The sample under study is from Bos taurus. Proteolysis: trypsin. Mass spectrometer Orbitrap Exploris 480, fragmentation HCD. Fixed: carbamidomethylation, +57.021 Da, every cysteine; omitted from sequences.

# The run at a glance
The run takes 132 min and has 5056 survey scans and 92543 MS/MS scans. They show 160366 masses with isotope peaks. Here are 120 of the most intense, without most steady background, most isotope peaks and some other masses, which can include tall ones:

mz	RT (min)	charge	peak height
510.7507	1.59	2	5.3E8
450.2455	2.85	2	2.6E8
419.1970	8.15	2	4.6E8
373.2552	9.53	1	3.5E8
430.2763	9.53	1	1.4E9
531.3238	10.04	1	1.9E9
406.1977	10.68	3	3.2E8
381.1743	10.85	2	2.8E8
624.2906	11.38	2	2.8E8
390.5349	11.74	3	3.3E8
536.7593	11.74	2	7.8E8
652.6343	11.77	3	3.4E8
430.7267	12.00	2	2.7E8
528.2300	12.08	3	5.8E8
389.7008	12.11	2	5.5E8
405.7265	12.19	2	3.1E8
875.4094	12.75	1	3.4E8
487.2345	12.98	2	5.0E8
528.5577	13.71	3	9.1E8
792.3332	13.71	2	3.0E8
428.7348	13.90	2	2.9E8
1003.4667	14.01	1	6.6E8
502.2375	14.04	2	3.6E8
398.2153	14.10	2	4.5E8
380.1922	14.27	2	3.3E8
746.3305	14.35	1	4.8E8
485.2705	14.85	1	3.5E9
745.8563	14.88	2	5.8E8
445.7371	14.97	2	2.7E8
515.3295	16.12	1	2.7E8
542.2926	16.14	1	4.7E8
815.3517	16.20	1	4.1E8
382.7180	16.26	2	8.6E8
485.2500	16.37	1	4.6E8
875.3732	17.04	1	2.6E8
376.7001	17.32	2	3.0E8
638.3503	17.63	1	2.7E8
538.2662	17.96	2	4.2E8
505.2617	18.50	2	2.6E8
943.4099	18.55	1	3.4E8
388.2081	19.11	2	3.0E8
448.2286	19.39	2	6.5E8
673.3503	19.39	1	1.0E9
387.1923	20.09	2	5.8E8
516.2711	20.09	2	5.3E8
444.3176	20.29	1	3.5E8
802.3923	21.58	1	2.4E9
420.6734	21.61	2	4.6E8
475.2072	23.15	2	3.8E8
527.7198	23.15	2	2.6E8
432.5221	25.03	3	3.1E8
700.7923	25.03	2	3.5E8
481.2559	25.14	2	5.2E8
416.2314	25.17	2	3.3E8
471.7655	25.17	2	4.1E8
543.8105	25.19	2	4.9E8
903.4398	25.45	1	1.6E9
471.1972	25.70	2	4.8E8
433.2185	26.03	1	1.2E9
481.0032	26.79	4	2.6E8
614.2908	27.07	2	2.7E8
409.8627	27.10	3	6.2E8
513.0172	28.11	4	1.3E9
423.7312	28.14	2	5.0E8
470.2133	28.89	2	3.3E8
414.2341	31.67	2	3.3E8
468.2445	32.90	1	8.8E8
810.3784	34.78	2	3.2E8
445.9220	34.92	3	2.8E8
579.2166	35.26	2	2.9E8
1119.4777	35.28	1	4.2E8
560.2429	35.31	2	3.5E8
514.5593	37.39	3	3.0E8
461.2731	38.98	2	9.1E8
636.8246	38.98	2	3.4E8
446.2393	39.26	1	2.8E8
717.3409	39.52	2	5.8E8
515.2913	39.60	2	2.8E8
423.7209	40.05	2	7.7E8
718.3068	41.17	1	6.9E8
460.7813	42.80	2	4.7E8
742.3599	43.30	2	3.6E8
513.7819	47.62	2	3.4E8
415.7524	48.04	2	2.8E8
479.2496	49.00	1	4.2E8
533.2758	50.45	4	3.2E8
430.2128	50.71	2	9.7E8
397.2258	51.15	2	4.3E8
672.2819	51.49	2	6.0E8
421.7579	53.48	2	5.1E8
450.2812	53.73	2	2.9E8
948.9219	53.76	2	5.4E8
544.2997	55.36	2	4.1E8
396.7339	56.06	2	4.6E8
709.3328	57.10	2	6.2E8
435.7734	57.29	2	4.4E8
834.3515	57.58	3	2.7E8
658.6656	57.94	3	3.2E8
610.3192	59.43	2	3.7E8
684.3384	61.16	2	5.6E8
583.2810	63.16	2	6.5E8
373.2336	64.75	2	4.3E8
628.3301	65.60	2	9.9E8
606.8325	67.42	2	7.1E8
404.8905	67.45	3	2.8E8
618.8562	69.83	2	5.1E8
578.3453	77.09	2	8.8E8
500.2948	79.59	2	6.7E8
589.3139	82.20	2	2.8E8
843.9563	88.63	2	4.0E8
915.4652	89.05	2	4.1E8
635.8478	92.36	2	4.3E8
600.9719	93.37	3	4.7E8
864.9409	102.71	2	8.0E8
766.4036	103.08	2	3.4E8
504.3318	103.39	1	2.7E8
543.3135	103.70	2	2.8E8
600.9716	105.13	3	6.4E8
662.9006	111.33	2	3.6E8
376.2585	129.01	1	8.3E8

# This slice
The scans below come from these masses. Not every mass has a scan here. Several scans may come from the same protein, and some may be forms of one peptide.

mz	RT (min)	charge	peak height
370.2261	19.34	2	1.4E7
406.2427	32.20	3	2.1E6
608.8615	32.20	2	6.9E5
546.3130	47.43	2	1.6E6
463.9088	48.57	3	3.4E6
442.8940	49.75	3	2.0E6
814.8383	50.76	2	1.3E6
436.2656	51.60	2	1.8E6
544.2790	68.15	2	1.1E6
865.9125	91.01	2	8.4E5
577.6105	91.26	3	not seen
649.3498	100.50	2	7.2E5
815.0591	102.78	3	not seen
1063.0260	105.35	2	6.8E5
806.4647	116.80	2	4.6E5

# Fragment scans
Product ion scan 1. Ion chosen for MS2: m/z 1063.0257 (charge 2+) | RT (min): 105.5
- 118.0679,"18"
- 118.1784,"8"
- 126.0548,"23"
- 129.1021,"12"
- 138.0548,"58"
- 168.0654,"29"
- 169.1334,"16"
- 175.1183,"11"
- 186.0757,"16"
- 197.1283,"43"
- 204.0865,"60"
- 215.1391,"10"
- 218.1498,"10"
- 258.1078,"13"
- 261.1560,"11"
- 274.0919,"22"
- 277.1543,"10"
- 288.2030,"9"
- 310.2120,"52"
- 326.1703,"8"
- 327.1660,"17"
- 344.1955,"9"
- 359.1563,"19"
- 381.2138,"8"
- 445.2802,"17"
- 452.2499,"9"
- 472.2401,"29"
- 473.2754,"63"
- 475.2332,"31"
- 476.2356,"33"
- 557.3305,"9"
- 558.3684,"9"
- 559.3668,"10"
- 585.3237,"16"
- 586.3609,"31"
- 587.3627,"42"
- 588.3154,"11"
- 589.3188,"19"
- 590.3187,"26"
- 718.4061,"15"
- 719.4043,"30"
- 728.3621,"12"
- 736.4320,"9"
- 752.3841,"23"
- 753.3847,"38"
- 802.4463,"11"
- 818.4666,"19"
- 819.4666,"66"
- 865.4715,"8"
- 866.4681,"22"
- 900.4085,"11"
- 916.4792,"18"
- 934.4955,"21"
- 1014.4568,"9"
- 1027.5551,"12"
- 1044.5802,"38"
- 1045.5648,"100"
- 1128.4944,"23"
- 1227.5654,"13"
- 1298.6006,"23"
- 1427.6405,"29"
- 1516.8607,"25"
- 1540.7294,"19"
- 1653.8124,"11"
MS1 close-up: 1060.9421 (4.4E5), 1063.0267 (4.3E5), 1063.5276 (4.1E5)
Matches:
1. ITEQLIEAVNNGDFEAYAK	99%
Ions assigned:
- y1-H2O, 129.1021
- b2-H2O, 197.1283
- b2, 215.1391
- y2, 218.1498
- b3-H2O, 326.1703
- y3, 381.2138
- y4, 452.2499
- b4, 472.2401
- a5, 557.3305
- b5, 585.3237
- y6, 728.3621
- y8, 900.4085
- y9, 1014.4568
- y10, 1128.4944
- y11, 1227.5654
- y12, 1298.6006
- y13, 1427.6405
- y14, 1540.7294
- y15, 1653.8124

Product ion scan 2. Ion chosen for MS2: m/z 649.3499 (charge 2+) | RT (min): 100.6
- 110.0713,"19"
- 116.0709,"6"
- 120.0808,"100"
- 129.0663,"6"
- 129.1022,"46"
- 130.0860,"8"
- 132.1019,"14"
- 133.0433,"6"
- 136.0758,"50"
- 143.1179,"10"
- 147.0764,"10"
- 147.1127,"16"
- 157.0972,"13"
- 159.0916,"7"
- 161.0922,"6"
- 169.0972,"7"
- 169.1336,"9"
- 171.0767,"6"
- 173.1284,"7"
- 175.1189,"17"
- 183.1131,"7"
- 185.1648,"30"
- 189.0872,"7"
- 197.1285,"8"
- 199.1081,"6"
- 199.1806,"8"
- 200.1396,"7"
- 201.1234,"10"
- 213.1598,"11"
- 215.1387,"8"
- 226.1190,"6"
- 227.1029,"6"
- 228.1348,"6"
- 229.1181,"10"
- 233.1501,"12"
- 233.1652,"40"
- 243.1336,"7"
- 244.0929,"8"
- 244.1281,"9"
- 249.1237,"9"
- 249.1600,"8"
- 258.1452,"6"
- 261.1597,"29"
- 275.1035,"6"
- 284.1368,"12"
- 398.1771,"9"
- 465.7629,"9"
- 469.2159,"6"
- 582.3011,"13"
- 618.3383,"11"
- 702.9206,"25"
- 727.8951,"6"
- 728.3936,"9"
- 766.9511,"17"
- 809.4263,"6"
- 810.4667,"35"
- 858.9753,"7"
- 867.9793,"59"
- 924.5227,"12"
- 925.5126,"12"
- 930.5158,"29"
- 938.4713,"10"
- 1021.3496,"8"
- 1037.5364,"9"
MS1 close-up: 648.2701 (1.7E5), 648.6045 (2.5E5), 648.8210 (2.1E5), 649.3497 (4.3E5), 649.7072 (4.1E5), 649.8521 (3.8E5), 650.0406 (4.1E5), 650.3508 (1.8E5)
Matches:
1. FLVENILANHQ	95%
Ions assigned:
- imm. H, 110.0713
- imm. F, 120.0808
- y1-H2O, 129.0663
- y1, 147.0764
- a2, 233.1652
- b2, 261.1597
- y2, 284.1368
- y3, 398.1771
- y4, 469.2159
- y5, 582.3011
- y7, 809.4263
- y8, 938.4713
- y9, 1037.5364

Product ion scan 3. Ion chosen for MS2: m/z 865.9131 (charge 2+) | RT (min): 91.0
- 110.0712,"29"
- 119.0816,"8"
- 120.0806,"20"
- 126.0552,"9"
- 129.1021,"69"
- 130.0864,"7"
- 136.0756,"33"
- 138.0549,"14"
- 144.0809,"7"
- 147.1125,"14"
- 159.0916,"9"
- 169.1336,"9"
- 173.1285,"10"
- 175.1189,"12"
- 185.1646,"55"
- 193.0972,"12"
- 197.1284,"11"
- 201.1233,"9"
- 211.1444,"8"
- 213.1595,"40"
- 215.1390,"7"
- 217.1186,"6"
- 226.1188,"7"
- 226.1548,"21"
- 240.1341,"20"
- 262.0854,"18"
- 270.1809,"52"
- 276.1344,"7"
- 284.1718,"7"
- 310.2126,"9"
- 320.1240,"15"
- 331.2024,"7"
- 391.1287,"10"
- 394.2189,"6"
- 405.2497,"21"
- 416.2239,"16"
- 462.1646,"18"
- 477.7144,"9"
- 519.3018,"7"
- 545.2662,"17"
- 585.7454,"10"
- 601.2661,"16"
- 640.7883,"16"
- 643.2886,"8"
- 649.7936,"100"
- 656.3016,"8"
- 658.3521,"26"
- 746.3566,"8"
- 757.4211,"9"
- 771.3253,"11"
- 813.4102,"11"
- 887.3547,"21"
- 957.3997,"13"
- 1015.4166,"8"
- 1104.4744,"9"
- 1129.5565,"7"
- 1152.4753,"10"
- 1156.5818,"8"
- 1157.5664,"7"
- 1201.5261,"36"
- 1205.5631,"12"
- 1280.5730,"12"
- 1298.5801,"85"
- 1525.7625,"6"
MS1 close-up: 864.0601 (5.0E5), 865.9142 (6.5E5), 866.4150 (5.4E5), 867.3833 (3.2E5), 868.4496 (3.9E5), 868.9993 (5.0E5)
Matches:
1. LVGYPPFWDEDQHK	99%
Ions assigned:
- imm. H, 110.0712
- imm. F, 120.0806
- y1-H2O, 129.1021
- y1-NH3, 130.0864
- imm. Y, 136.0756
- y1, 147.1125
- imm. W, 159.0916
- a2, 185.1646
- b2, 213.1595
- b3, 270.1809
- y2, 284.1718
- y3-H2O, 394.2189
- y9^2, 601.2661
- y10-H2O^2, 640.7883
- int(PPFWD), 643.2886
- y10^2, 649.7936
- y5, 656.3016
- y6, 771.3253
- y7, 957.3997
- y8, 1104.4744
- y9, 1201.5261
- y10-H2O, 1280.5730
- y10, 1298.5801

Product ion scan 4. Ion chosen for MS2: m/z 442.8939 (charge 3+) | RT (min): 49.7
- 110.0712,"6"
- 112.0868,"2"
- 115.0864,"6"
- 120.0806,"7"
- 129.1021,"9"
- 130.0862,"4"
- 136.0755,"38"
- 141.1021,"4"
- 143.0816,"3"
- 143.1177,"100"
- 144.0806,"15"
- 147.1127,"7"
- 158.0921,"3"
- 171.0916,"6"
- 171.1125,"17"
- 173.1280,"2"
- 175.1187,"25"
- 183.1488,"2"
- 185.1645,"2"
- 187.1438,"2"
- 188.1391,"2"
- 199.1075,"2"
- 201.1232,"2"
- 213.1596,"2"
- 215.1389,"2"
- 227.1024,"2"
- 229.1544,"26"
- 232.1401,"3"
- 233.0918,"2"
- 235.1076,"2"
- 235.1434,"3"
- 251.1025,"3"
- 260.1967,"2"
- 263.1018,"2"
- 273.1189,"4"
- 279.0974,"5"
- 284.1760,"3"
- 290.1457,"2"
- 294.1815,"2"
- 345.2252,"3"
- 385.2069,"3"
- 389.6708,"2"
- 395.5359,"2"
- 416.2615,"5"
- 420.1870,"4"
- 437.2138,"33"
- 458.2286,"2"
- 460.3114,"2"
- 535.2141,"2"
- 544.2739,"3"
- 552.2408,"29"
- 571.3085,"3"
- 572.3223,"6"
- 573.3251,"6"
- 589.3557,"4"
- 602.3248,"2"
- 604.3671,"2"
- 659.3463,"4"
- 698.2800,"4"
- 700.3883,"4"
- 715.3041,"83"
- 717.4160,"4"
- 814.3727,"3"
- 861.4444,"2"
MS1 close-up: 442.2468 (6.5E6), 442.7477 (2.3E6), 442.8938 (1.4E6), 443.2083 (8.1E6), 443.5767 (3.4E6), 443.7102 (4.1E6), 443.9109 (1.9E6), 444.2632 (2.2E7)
Matches:
1. AAPPETSEHLFK	60%
2. anything else	40%
Ions assigned:
- imm. H, 110.0712
- a2, 115.0864
- imm. F, 120.0806
- y1-H2O, 129.1021
- y1-NH3, 130.0862
- b2, 143.0816
- y1, 147.1127
- y2, 294.1815
- y10^3, 395.5359
- precursor-NH3^3, 437.2138
- y9^2, 544.2739
- y7, 861.4444

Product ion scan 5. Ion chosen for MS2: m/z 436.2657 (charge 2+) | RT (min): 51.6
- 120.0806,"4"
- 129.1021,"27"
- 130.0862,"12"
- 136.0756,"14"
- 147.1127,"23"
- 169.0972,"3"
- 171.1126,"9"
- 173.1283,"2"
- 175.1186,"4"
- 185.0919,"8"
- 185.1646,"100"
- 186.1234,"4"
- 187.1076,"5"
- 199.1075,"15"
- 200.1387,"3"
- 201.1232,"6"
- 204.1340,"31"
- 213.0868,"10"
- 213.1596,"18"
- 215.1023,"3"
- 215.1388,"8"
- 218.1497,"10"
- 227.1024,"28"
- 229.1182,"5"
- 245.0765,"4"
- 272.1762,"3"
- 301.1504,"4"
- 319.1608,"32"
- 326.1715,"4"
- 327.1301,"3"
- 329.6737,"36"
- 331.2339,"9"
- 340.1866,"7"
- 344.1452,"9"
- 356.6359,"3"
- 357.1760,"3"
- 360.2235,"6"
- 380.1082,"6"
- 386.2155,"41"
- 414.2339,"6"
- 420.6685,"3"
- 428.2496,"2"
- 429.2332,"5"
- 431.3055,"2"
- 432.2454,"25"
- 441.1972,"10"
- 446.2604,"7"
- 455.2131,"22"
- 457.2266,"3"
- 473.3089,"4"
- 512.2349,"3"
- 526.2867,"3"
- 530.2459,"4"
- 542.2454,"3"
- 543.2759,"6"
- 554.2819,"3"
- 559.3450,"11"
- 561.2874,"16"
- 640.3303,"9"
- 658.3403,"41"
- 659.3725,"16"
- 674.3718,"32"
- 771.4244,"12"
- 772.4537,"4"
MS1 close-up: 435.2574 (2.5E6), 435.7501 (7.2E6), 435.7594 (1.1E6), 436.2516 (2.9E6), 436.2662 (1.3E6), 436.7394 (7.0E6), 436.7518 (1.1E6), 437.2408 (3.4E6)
Matches:
1. VIGELGVGK	99%
Ions assigned:
- y1-H2O, 129.1021
- y1-NH3, 130.0862
- y1, 147.1127
- a2, 185.1646
- y2-H2O, 186.1234
- y2-NH3, 187.1076
- y2, 204.1340
- b2, 213.1596
- int(GELG), 357.1760
- y4, 360.2235
- y5, 473.3089
- y7, 659.3725
- y8, 772.4537

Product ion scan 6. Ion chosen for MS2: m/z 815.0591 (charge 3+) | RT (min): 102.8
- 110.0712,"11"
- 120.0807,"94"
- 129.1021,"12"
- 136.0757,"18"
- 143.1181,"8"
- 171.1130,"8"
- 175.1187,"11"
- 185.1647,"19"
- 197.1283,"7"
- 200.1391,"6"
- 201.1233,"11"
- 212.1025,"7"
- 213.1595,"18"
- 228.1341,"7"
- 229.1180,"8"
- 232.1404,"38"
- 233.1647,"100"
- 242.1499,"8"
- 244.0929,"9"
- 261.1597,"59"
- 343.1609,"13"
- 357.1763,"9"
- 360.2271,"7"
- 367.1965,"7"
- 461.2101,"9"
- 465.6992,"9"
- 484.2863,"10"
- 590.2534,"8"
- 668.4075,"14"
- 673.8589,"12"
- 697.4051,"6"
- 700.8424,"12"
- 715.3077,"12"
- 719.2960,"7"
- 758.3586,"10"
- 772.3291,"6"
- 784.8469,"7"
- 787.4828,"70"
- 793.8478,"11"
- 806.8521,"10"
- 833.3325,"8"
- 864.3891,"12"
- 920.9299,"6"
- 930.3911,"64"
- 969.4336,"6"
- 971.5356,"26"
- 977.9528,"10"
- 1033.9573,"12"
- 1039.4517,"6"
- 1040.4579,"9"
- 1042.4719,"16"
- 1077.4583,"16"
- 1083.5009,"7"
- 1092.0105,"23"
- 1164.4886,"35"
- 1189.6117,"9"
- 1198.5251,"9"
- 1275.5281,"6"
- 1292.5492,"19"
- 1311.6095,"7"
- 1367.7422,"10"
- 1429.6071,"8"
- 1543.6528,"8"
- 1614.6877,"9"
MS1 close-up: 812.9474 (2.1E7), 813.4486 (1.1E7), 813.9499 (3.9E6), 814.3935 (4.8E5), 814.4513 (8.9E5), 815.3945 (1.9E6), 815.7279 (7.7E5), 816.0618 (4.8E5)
Compared with scan 2, the neutral mass is about 1145.47 Da heavier. The peaks in common include that scan's b2. Moved by the same mass: that scan's y1 to 1292.5492 (y11 here), y2 to 1429.6071 (y12 here), y3 to 1543.6528 (y13 here), y4 to 1614.6877 (y14 here).
Matches:
1. FLVENILANHQSFPNEENDGR	99%
Ions assigned:
- imm. H, 110.0712
- imm. F, 120.0807
- y1, 175.1187
- int(LV-CO), 185.1647
- int(NI-CO), 200.1391
- int(VE-CO), 201.1233
- int(PN), 212.1025
- int(LV), 213.1595
- int(NI), 228.1341
- int(VE), 229.1180
- y2, 232.1404
- a2, 233.1647
- int(EN), 244.0929
- b2, 261.1597
- int(VEN), 343.1609
- int(ENI), 357.1763
- b3, 360.2271
- y4, 461.2101
- y8^2, 465.6992
- y5, 590.2534
- y12^2, 715.3077
- y6, 719.2960
- y13^2, 772.3291
- y7, 833.3325
- y15^2, 864.3891
- y16^2, 920.9299
- y8, 930.3911
- y17-NH3^2, 969.4336
- y17^2, 977.9528
- y18-NH3^2, 1033.9573
- y18^2, 1042.4719
- y9, 1077.4583
- y19-NH3^2, 1083.5009
- y19^2, 1092.0105
- y10, 1164.4886
- y11-NH3, 1275.5281
- y11, 1292.5492
- y12, 1429.6071
- y13, 1543.6528
- y14, 1614.6877

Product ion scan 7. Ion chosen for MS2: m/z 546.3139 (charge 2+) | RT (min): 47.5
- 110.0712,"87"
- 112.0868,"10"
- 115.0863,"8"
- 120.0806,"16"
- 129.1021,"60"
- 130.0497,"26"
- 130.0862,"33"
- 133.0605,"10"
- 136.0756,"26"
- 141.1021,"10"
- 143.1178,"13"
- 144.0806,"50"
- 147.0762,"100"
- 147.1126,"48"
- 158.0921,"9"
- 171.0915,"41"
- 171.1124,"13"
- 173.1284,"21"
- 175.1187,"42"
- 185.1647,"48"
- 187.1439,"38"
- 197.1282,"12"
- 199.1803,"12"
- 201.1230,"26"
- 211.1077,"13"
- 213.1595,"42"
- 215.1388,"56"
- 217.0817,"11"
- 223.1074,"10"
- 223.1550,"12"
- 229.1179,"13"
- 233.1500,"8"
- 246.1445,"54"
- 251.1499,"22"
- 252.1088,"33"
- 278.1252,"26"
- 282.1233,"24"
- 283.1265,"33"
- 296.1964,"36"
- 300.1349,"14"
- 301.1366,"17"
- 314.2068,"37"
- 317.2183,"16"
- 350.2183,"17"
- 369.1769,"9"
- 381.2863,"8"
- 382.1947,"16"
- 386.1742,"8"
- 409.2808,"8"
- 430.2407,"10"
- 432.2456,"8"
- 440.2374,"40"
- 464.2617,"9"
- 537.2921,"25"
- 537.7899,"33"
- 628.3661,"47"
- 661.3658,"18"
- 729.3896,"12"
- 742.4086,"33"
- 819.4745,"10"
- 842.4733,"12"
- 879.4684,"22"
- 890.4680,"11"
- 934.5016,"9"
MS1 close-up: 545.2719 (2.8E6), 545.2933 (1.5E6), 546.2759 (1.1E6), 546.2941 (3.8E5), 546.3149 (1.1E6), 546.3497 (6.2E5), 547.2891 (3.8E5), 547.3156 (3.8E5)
Matches:
1. VIHNPVDGIK	99%
Ions assigned:
- imm. H, 110.0712
- y1-H2O, 129.1021
- y1-NH3, 130.0862
- y1, 147.1126
- a2, 185.1647
- b2, 213.1595
- y3, 317.2183
- b3, 350.2183
- int(PVDG), 369.1769
- y4, 432.2456
- y8^2, 440.2374
- b4, 464.2617
- y6, 628.3661
- y7, 742.4086
- y8, 879.4684

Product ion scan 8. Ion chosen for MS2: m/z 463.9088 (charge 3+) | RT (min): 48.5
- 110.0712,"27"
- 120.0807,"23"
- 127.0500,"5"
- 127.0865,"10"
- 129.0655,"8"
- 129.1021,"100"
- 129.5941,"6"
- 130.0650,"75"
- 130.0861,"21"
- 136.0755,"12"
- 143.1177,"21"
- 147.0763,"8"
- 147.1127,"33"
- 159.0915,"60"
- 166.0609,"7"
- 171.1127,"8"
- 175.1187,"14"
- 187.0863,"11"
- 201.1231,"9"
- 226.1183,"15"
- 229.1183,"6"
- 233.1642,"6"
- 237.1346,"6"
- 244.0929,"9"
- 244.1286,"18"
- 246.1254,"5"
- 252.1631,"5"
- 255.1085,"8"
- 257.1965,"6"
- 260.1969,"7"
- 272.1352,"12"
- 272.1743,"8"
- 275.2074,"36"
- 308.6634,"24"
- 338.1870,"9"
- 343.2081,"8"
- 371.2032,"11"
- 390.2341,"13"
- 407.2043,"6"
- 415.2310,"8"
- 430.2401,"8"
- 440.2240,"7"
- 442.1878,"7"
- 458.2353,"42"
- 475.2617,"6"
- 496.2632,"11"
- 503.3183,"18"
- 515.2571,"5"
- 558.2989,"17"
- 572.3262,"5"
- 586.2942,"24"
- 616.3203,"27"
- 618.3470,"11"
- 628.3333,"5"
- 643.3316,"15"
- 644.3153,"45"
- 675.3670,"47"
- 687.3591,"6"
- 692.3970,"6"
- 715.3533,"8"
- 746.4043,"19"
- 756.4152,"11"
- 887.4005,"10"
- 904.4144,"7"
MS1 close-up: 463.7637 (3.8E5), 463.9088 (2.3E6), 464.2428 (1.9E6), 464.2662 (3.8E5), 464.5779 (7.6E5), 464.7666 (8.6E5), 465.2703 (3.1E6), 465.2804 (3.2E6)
Matches:
1. DRVSWAGDLDKK	99%
Ions assigned:
- int(AG), 129.0655
- y1-H2O, 129.1021
- y2-NH3^2, 129.5941
- y1-NH3, 130.0861
- y1, 147.1127
- imm. W, 159.0915
- int(DL-CO), 201.1231
- int(DL), 229.1183
- int(AGD), 244.0929
- int(DK), 244.1286
- y4^2, 252.1631
- b2-NH3, 255.1085
- y2-H2O, 257.1965
- b2, 272.1352
- y2, 275.2074
- y6^2, 338.1870
- a3, 343.2081
- b3, 371.2032
- y3, 390.2341
- a4, 430.2401
- b4-H2O, 440.2240
- b4, 458.2353
- y4, 503.3183
- a5, 616.3203
- y5, 618.3470
- b5, 644.3153
- y6, 675.3670
- a6, 687.3591
- b6, 715.3533
- y7, 746.4043
- b8, 887.4005

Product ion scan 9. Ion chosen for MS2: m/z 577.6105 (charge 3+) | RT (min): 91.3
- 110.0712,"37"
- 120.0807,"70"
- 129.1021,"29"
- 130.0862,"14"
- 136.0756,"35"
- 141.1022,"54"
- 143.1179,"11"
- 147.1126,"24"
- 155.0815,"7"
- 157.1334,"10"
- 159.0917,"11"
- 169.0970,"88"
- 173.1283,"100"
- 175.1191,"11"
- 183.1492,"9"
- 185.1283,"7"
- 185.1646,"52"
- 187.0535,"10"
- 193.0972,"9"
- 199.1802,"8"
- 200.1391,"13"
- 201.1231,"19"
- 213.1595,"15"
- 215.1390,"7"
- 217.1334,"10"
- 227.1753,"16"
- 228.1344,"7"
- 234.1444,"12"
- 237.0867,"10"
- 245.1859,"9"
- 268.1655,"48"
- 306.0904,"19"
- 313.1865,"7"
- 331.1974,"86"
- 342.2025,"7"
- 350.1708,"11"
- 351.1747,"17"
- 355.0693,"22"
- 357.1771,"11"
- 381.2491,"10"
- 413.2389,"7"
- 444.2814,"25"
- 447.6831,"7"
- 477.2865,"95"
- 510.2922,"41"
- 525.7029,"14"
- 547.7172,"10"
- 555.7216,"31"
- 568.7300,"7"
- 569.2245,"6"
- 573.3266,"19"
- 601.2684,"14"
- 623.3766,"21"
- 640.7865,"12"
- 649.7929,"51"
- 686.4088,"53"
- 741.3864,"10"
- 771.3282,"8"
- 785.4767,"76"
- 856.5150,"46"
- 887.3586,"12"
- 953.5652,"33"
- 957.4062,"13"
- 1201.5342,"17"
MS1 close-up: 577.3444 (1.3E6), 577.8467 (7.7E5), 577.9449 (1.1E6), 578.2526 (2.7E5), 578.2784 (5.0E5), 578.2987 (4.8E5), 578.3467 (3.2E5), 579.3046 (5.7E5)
The same neutral mass as scan 3, in a different charge state and at about the same time. Shared peaks include that scan's b2, y1, y6, y7, y9, y9^2 and y10^2.
Matches:
1. LVGYPPFWDEDQHK	90%
Ions assigned:
- imm. H, 110.0712
- imm. F, 120.0807
- y1-H2O, 129.1021
- y1-NH3, 130.0862
- imm. Y, 136.0756
- y1, 147.1126
- imm. W, 159.0917
- a2, 185.1646
- b2, 213.1595
- y9^2, 601.2684
- y10-H2O^2, 640.7865
- y10^2, 649.7929
- y6, 771.3282
- y7, 957.4062
- y9, 1201.5342

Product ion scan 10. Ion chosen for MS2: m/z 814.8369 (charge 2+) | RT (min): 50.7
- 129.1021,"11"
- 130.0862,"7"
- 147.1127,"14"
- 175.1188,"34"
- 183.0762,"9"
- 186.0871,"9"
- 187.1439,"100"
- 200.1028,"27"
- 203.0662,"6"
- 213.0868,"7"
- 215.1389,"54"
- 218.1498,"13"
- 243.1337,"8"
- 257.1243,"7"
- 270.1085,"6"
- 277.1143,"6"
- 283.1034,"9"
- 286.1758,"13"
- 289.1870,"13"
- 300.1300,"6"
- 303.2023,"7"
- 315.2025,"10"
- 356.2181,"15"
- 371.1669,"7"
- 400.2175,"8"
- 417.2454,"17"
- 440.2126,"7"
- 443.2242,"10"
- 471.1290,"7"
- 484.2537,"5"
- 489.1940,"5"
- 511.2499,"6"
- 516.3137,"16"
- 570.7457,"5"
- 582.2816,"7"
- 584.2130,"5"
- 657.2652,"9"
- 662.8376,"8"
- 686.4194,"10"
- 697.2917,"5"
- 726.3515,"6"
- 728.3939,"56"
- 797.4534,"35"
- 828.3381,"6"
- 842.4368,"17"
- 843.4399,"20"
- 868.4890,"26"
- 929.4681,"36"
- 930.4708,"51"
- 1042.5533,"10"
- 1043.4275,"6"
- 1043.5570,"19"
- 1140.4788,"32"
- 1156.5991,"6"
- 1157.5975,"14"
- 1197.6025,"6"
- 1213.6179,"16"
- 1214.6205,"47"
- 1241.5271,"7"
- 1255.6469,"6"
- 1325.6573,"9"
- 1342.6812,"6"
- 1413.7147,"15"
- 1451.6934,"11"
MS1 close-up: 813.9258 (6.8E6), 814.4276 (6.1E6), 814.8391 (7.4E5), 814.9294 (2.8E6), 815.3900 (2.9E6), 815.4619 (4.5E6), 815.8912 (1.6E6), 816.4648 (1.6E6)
Matches:
1. DSGQTPSQMDQFCK	90%
Ions assigned:
- y1-H2O, 129.1021
- y1-NH3, 130.0862
- y1, 147.1127
- b2, 203.0662
- b5, 489.1940
- y9^2, 570.7457
- y5, 697.2917
- y6, 828.3381
- y8, 1043.4275
- y9, 1140.4788
- y10, 1241.5271
Probable co-eluting peptide: TIAQGNLSNPDVQAAK, charge 2, m/z 813.93; its peaks: b2 215.1389, y2 218.1498, b3 286.1758, y3 289.1870, y4 417.2454, y5 516.3137, y7 728.3939, y8 842.4368, y9 929.4681, y10 1042.5533, y11 1156.5991, y12 1213.6179

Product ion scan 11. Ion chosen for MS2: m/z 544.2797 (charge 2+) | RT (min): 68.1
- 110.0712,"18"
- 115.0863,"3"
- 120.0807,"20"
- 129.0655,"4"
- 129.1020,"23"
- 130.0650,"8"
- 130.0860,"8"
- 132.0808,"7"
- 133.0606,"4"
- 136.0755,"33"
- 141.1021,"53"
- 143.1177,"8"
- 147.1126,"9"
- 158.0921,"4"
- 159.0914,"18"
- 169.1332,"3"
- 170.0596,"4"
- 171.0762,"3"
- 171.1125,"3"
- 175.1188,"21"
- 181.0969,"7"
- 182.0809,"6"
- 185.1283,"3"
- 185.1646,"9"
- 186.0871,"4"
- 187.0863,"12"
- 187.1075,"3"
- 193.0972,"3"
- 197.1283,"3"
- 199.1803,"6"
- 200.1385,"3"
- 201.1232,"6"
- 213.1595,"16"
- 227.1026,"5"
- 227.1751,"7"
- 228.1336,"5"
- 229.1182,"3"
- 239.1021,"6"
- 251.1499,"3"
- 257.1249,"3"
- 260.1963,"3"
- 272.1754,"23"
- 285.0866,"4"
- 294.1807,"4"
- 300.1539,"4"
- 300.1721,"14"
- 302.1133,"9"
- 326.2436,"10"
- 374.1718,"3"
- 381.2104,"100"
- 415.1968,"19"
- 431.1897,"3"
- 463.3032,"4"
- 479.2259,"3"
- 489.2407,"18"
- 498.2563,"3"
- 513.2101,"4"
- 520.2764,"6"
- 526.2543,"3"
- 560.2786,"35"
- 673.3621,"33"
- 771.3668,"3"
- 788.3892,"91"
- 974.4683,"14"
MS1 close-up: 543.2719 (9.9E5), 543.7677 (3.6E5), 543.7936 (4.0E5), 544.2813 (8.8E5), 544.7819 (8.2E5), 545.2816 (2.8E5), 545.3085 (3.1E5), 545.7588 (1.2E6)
Matches:
1. LWDIAGQER	99%
Ions assigned:
- y1-NH3, 158.0921
- imm. W, 159.0914
- y1, 175.1188
- int(AGQ), 257.1249
- a2, 272.1754
- int(DIA), 300.1539
- b2, 300.1721
- b3, 415.1968
- y8-NH3^2, 479.2259
- y4, 489.2407
- y5, 560.2786
- y6, 673.3621
- y7-NH3, 771.3668
- y7, 788.3892
- y8, 974.4683

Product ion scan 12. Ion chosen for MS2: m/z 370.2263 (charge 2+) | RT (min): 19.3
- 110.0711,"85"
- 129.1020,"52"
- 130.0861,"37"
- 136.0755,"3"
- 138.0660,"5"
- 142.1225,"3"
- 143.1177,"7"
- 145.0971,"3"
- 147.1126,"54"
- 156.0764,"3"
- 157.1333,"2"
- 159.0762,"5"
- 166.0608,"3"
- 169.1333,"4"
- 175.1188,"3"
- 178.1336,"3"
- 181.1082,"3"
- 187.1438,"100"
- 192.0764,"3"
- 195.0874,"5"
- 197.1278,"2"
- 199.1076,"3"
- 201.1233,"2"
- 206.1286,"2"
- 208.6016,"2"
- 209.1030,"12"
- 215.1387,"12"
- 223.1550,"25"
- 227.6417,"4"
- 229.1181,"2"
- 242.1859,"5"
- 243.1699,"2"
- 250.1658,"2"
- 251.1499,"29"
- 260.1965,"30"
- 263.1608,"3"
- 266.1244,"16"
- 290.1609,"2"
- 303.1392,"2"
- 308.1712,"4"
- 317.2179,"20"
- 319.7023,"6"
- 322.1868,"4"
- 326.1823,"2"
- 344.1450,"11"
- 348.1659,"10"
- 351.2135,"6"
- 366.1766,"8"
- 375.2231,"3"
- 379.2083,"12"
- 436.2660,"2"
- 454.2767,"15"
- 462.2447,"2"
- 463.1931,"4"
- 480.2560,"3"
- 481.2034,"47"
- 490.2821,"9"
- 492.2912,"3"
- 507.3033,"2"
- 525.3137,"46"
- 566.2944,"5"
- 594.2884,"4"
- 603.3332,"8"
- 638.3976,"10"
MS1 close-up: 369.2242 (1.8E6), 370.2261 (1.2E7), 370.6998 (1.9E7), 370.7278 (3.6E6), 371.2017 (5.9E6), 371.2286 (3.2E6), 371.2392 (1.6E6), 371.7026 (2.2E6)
Matches:
1. HLGATIK	95%
Ions assigned:
- imm. H, 110.0711
- y1-H2O, 129.1020
- y1-NH3, 130.0861
- y1, 147.1126
- a2, 223.1550
- y2-H2O, 242.1859
- y2-NH3, 243.1699
- b2, 251.1499
- y2, 260.1965
- b3-H2O, 290.1609
- b3, 308.1712
- a4, 351.2135
- b4, 379.2083
- b5-H2O, 462.2447
- b5, 480.2560

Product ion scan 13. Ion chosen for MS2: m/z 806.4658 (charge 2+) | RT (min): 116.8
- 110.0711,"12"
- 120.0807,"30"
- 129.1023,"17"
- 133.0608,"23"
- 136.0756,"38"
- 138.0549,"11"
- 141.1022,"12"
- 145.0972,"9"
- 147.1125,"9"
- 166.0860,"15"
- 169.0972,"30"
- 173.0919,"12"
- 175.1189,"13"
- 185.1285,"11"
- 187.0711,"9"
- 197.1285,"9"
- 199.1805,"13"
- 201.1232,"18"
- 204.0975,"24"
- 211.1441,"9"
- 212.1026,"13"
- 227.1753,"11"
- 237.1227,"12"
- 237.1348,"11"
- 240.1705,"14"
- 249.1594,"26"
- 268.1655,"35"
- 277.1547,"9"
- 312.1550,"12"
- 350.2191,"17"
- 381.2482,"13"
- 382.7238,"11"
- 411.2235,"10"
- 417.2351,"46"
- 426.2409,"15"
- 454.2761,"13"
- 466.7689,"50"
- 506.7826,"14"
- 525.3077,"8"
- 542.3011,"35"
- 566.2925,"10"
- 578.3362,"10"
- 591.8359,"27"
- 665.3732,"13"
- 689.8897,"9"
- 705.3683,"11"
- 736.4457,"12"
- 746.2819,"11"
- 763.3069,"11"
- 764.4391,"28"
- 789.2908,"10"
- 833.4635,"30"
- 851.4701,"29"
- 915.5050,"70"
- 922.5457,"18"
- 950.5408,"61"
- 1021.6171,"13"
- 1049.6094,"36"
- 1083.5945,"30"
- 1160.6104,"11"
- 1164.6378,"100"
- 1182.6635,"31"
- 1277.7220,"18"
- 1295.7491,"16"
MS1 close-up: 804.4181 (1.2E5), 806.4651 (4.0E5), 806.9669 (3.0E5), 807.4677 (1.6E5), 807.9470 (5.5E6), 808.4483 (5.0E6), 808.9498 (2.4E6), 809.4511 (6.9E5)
Matches:
1. VHLPNGSPIPAVLLAN	99%
Ions assigned:
- imm. H, 110.0711
- y1, 133.0608
- y2-NH3, 187.0711
- y2, 204.0975
- b2, 237.1348
- int(PAV), 268.1655
- b3, 350.2191
- int(IPAV), 381.2482
- b10^2, 506.7826
- b11^2, 542.3011
- int(PNGSPI), 566.2925
- b12^2, 591.8359
- b7, 705.3683
- b9, 915.5050
- b11, 1083.5945
- b12, 1182.6635
- b13, 1295.7491

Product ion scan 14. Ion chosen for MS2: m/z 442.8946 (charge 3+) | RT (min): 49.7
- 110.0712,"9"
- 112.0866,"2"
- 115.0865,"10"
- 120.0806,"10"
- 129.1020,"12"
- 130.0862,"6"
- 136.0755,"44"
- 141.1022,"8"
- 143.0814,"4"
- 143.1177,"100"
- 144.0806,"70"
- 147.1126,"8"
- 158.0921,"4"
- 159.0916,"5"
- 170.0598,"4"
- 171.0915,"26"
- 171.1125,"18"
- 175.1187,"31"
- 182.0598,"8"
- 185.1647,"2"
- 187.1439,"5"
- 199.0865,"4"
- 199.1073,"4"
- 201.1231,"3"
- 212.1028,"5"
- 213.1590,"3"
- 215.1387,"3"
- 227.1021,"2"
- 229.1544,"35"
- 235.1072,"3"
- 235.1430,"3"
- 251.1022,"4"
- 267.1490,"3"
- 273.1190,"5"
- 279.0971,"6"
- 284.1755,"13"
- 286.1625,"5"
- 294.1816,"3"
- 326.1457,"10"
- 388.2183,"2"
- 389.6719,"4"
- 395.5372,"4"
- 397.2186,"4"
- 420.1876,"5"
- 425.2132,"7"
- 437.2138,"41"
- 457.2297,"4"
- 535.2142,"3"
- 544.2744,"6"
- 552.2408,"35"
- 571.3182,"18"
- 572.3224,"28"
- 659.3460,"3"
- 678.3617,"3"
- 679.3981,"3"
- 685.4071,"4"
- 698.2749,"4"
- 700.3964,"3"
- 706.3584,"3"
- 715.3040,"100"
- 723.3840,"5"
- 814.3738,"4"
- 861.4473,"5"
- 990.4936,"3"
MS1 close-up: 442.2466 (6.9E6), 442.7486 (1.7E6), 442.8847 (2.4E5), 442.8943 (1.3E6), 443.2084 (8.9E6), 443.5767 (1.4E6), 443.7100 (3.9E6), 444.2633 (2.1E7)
Matches:
1. AAPPETSEHLFK	85%
2. anything else	15%
Ions assigned:
- imm. H, 110.0712
- a2, 115.0865
- imm. F, 120.0806
- y1-H2O, 129.1020
- y1-NH3, 130.0862
- b2, 143.0814
- y1, 147.1126
- y2, 294.1816
- y10^3, 395.5372
- y9^2, 544.2744
- y7, 861.4473
- y8, 990.4936

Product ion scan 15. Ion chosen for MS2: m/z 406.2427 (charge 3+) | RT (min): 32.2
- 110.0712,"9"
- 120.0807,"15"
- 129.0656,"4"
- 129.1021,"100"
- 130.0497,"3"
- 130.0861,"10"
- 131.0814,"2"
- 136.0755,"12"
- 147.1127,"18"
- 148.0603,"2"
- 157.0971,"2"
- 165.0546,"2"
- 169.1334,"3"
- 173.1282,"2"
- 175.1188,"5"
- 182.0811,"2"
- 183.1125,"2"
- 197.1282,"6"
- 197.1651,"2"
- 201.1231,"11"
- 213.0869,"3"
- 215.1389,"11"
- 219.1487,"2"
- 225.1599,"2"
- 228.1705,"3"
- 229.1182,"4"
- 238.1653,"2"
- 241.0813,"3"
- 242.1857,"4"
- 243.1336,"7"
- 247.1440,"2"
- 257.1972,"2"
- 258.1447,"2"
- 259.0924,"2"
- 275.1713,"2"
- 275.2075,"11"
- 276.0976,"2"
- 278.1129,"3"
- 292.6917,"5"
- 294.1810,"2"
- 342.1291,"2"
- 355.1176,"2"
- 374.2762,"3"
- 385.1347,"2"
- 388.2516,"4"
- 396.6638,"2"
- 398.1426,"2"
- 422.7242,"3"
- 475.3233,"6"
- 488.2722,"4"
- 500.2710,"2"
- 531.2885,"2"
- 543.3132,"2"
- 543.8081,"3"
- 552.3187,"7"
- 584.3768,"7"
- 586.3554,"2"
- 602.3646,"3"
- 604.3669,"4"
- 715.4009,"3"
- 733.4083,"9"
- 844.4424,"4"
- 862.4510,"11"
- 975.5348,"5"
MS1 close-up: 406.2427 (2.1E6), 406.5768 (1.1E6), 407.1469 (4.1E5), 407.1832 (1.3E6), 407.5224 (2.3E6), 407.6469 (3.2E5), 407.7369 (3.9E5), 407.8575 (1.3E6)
Matches:
1. IKLEEETVKK	99%
Ions assigned:
- y1-H2O, 129.1021
- y1-NH3, 130.0861
- y1, 147.1127
- b3-H2O^2, 169.1334
- b2-NH3, 225.1599
- y4^2, 238.1653
- b2, 242.1857
- y2-H2O, 257.1972
- y2, 275.2075
- y3, 374.2762
- y7-H2O^2, 422.7242
- y4, 475.3233
- y8^2, 488.2722
- int(KLEE), 500.2710
- y9-H2O^2, 543.3132
- y9-NH3^2, 543.8081
- y9^2, 552.3187
- y5-H2O, 586.3554
- y5, 604.3669
- y6-H2O, 715.4009
- y6, 733.4083
- y7-H2O, 844.4424
- y7, 862.4510
- y8, 975.5348

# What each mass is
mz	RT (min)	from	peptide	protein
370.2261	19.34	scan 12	HLGATIK	KMT2C
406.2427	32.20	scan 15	IKLEEETVKK	RAB32
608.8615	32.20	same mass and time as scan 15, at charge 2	IKLEEETVKK	RAB32
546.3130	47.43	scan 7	VIHNPVDGIK	CAMK2B
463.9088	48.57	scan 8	DRVSWAGDLDKK	MPZL1
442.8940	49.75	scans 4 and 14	AAPPETSEHLFK	RAB32
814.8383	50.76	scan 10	DSGQTPSQMDQFCK	RAB32
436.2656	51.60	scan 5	VIGELGVGK	RAB32
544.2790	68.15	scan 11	LWDIAGQER	RAB32
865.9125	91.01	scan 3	LVGYPPFWDEDQHK	CAMK2B
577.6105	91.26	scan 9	LVGYPPFWDEDQHK	CAMK2B
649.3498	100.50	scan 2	FLVENILANHQ	RAB32
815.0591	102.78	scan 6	FLVENILANHQSFPNEENDGR	RAB32
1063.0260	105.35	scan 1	ITEQLIEAVNNGDFEAYAK	CAMK2B
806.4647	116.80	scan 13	VHLPNGSPIPAVLLAN	RAB32

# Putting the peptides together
- Scans 1, 3, 7 and 9: 3 peptides of Calcium/calmodulin-dependent protein kinase type II subunit beta (CAMK2B, Q3MHJ9). These scans cover residues 208-221, 383-392 and 417-435 of its 542 residues.
- Scans 2, 5, 6, 10, 11, 13, 14 and 15: 8 peptides of RAB32, member RAS oncogene family (RAB32, E1BA60). These scans cover residues 261-272, 275-283, 324-332, 373-388, 395-408 and 432-462 of its 469 residues. Scan 4 may belong here too.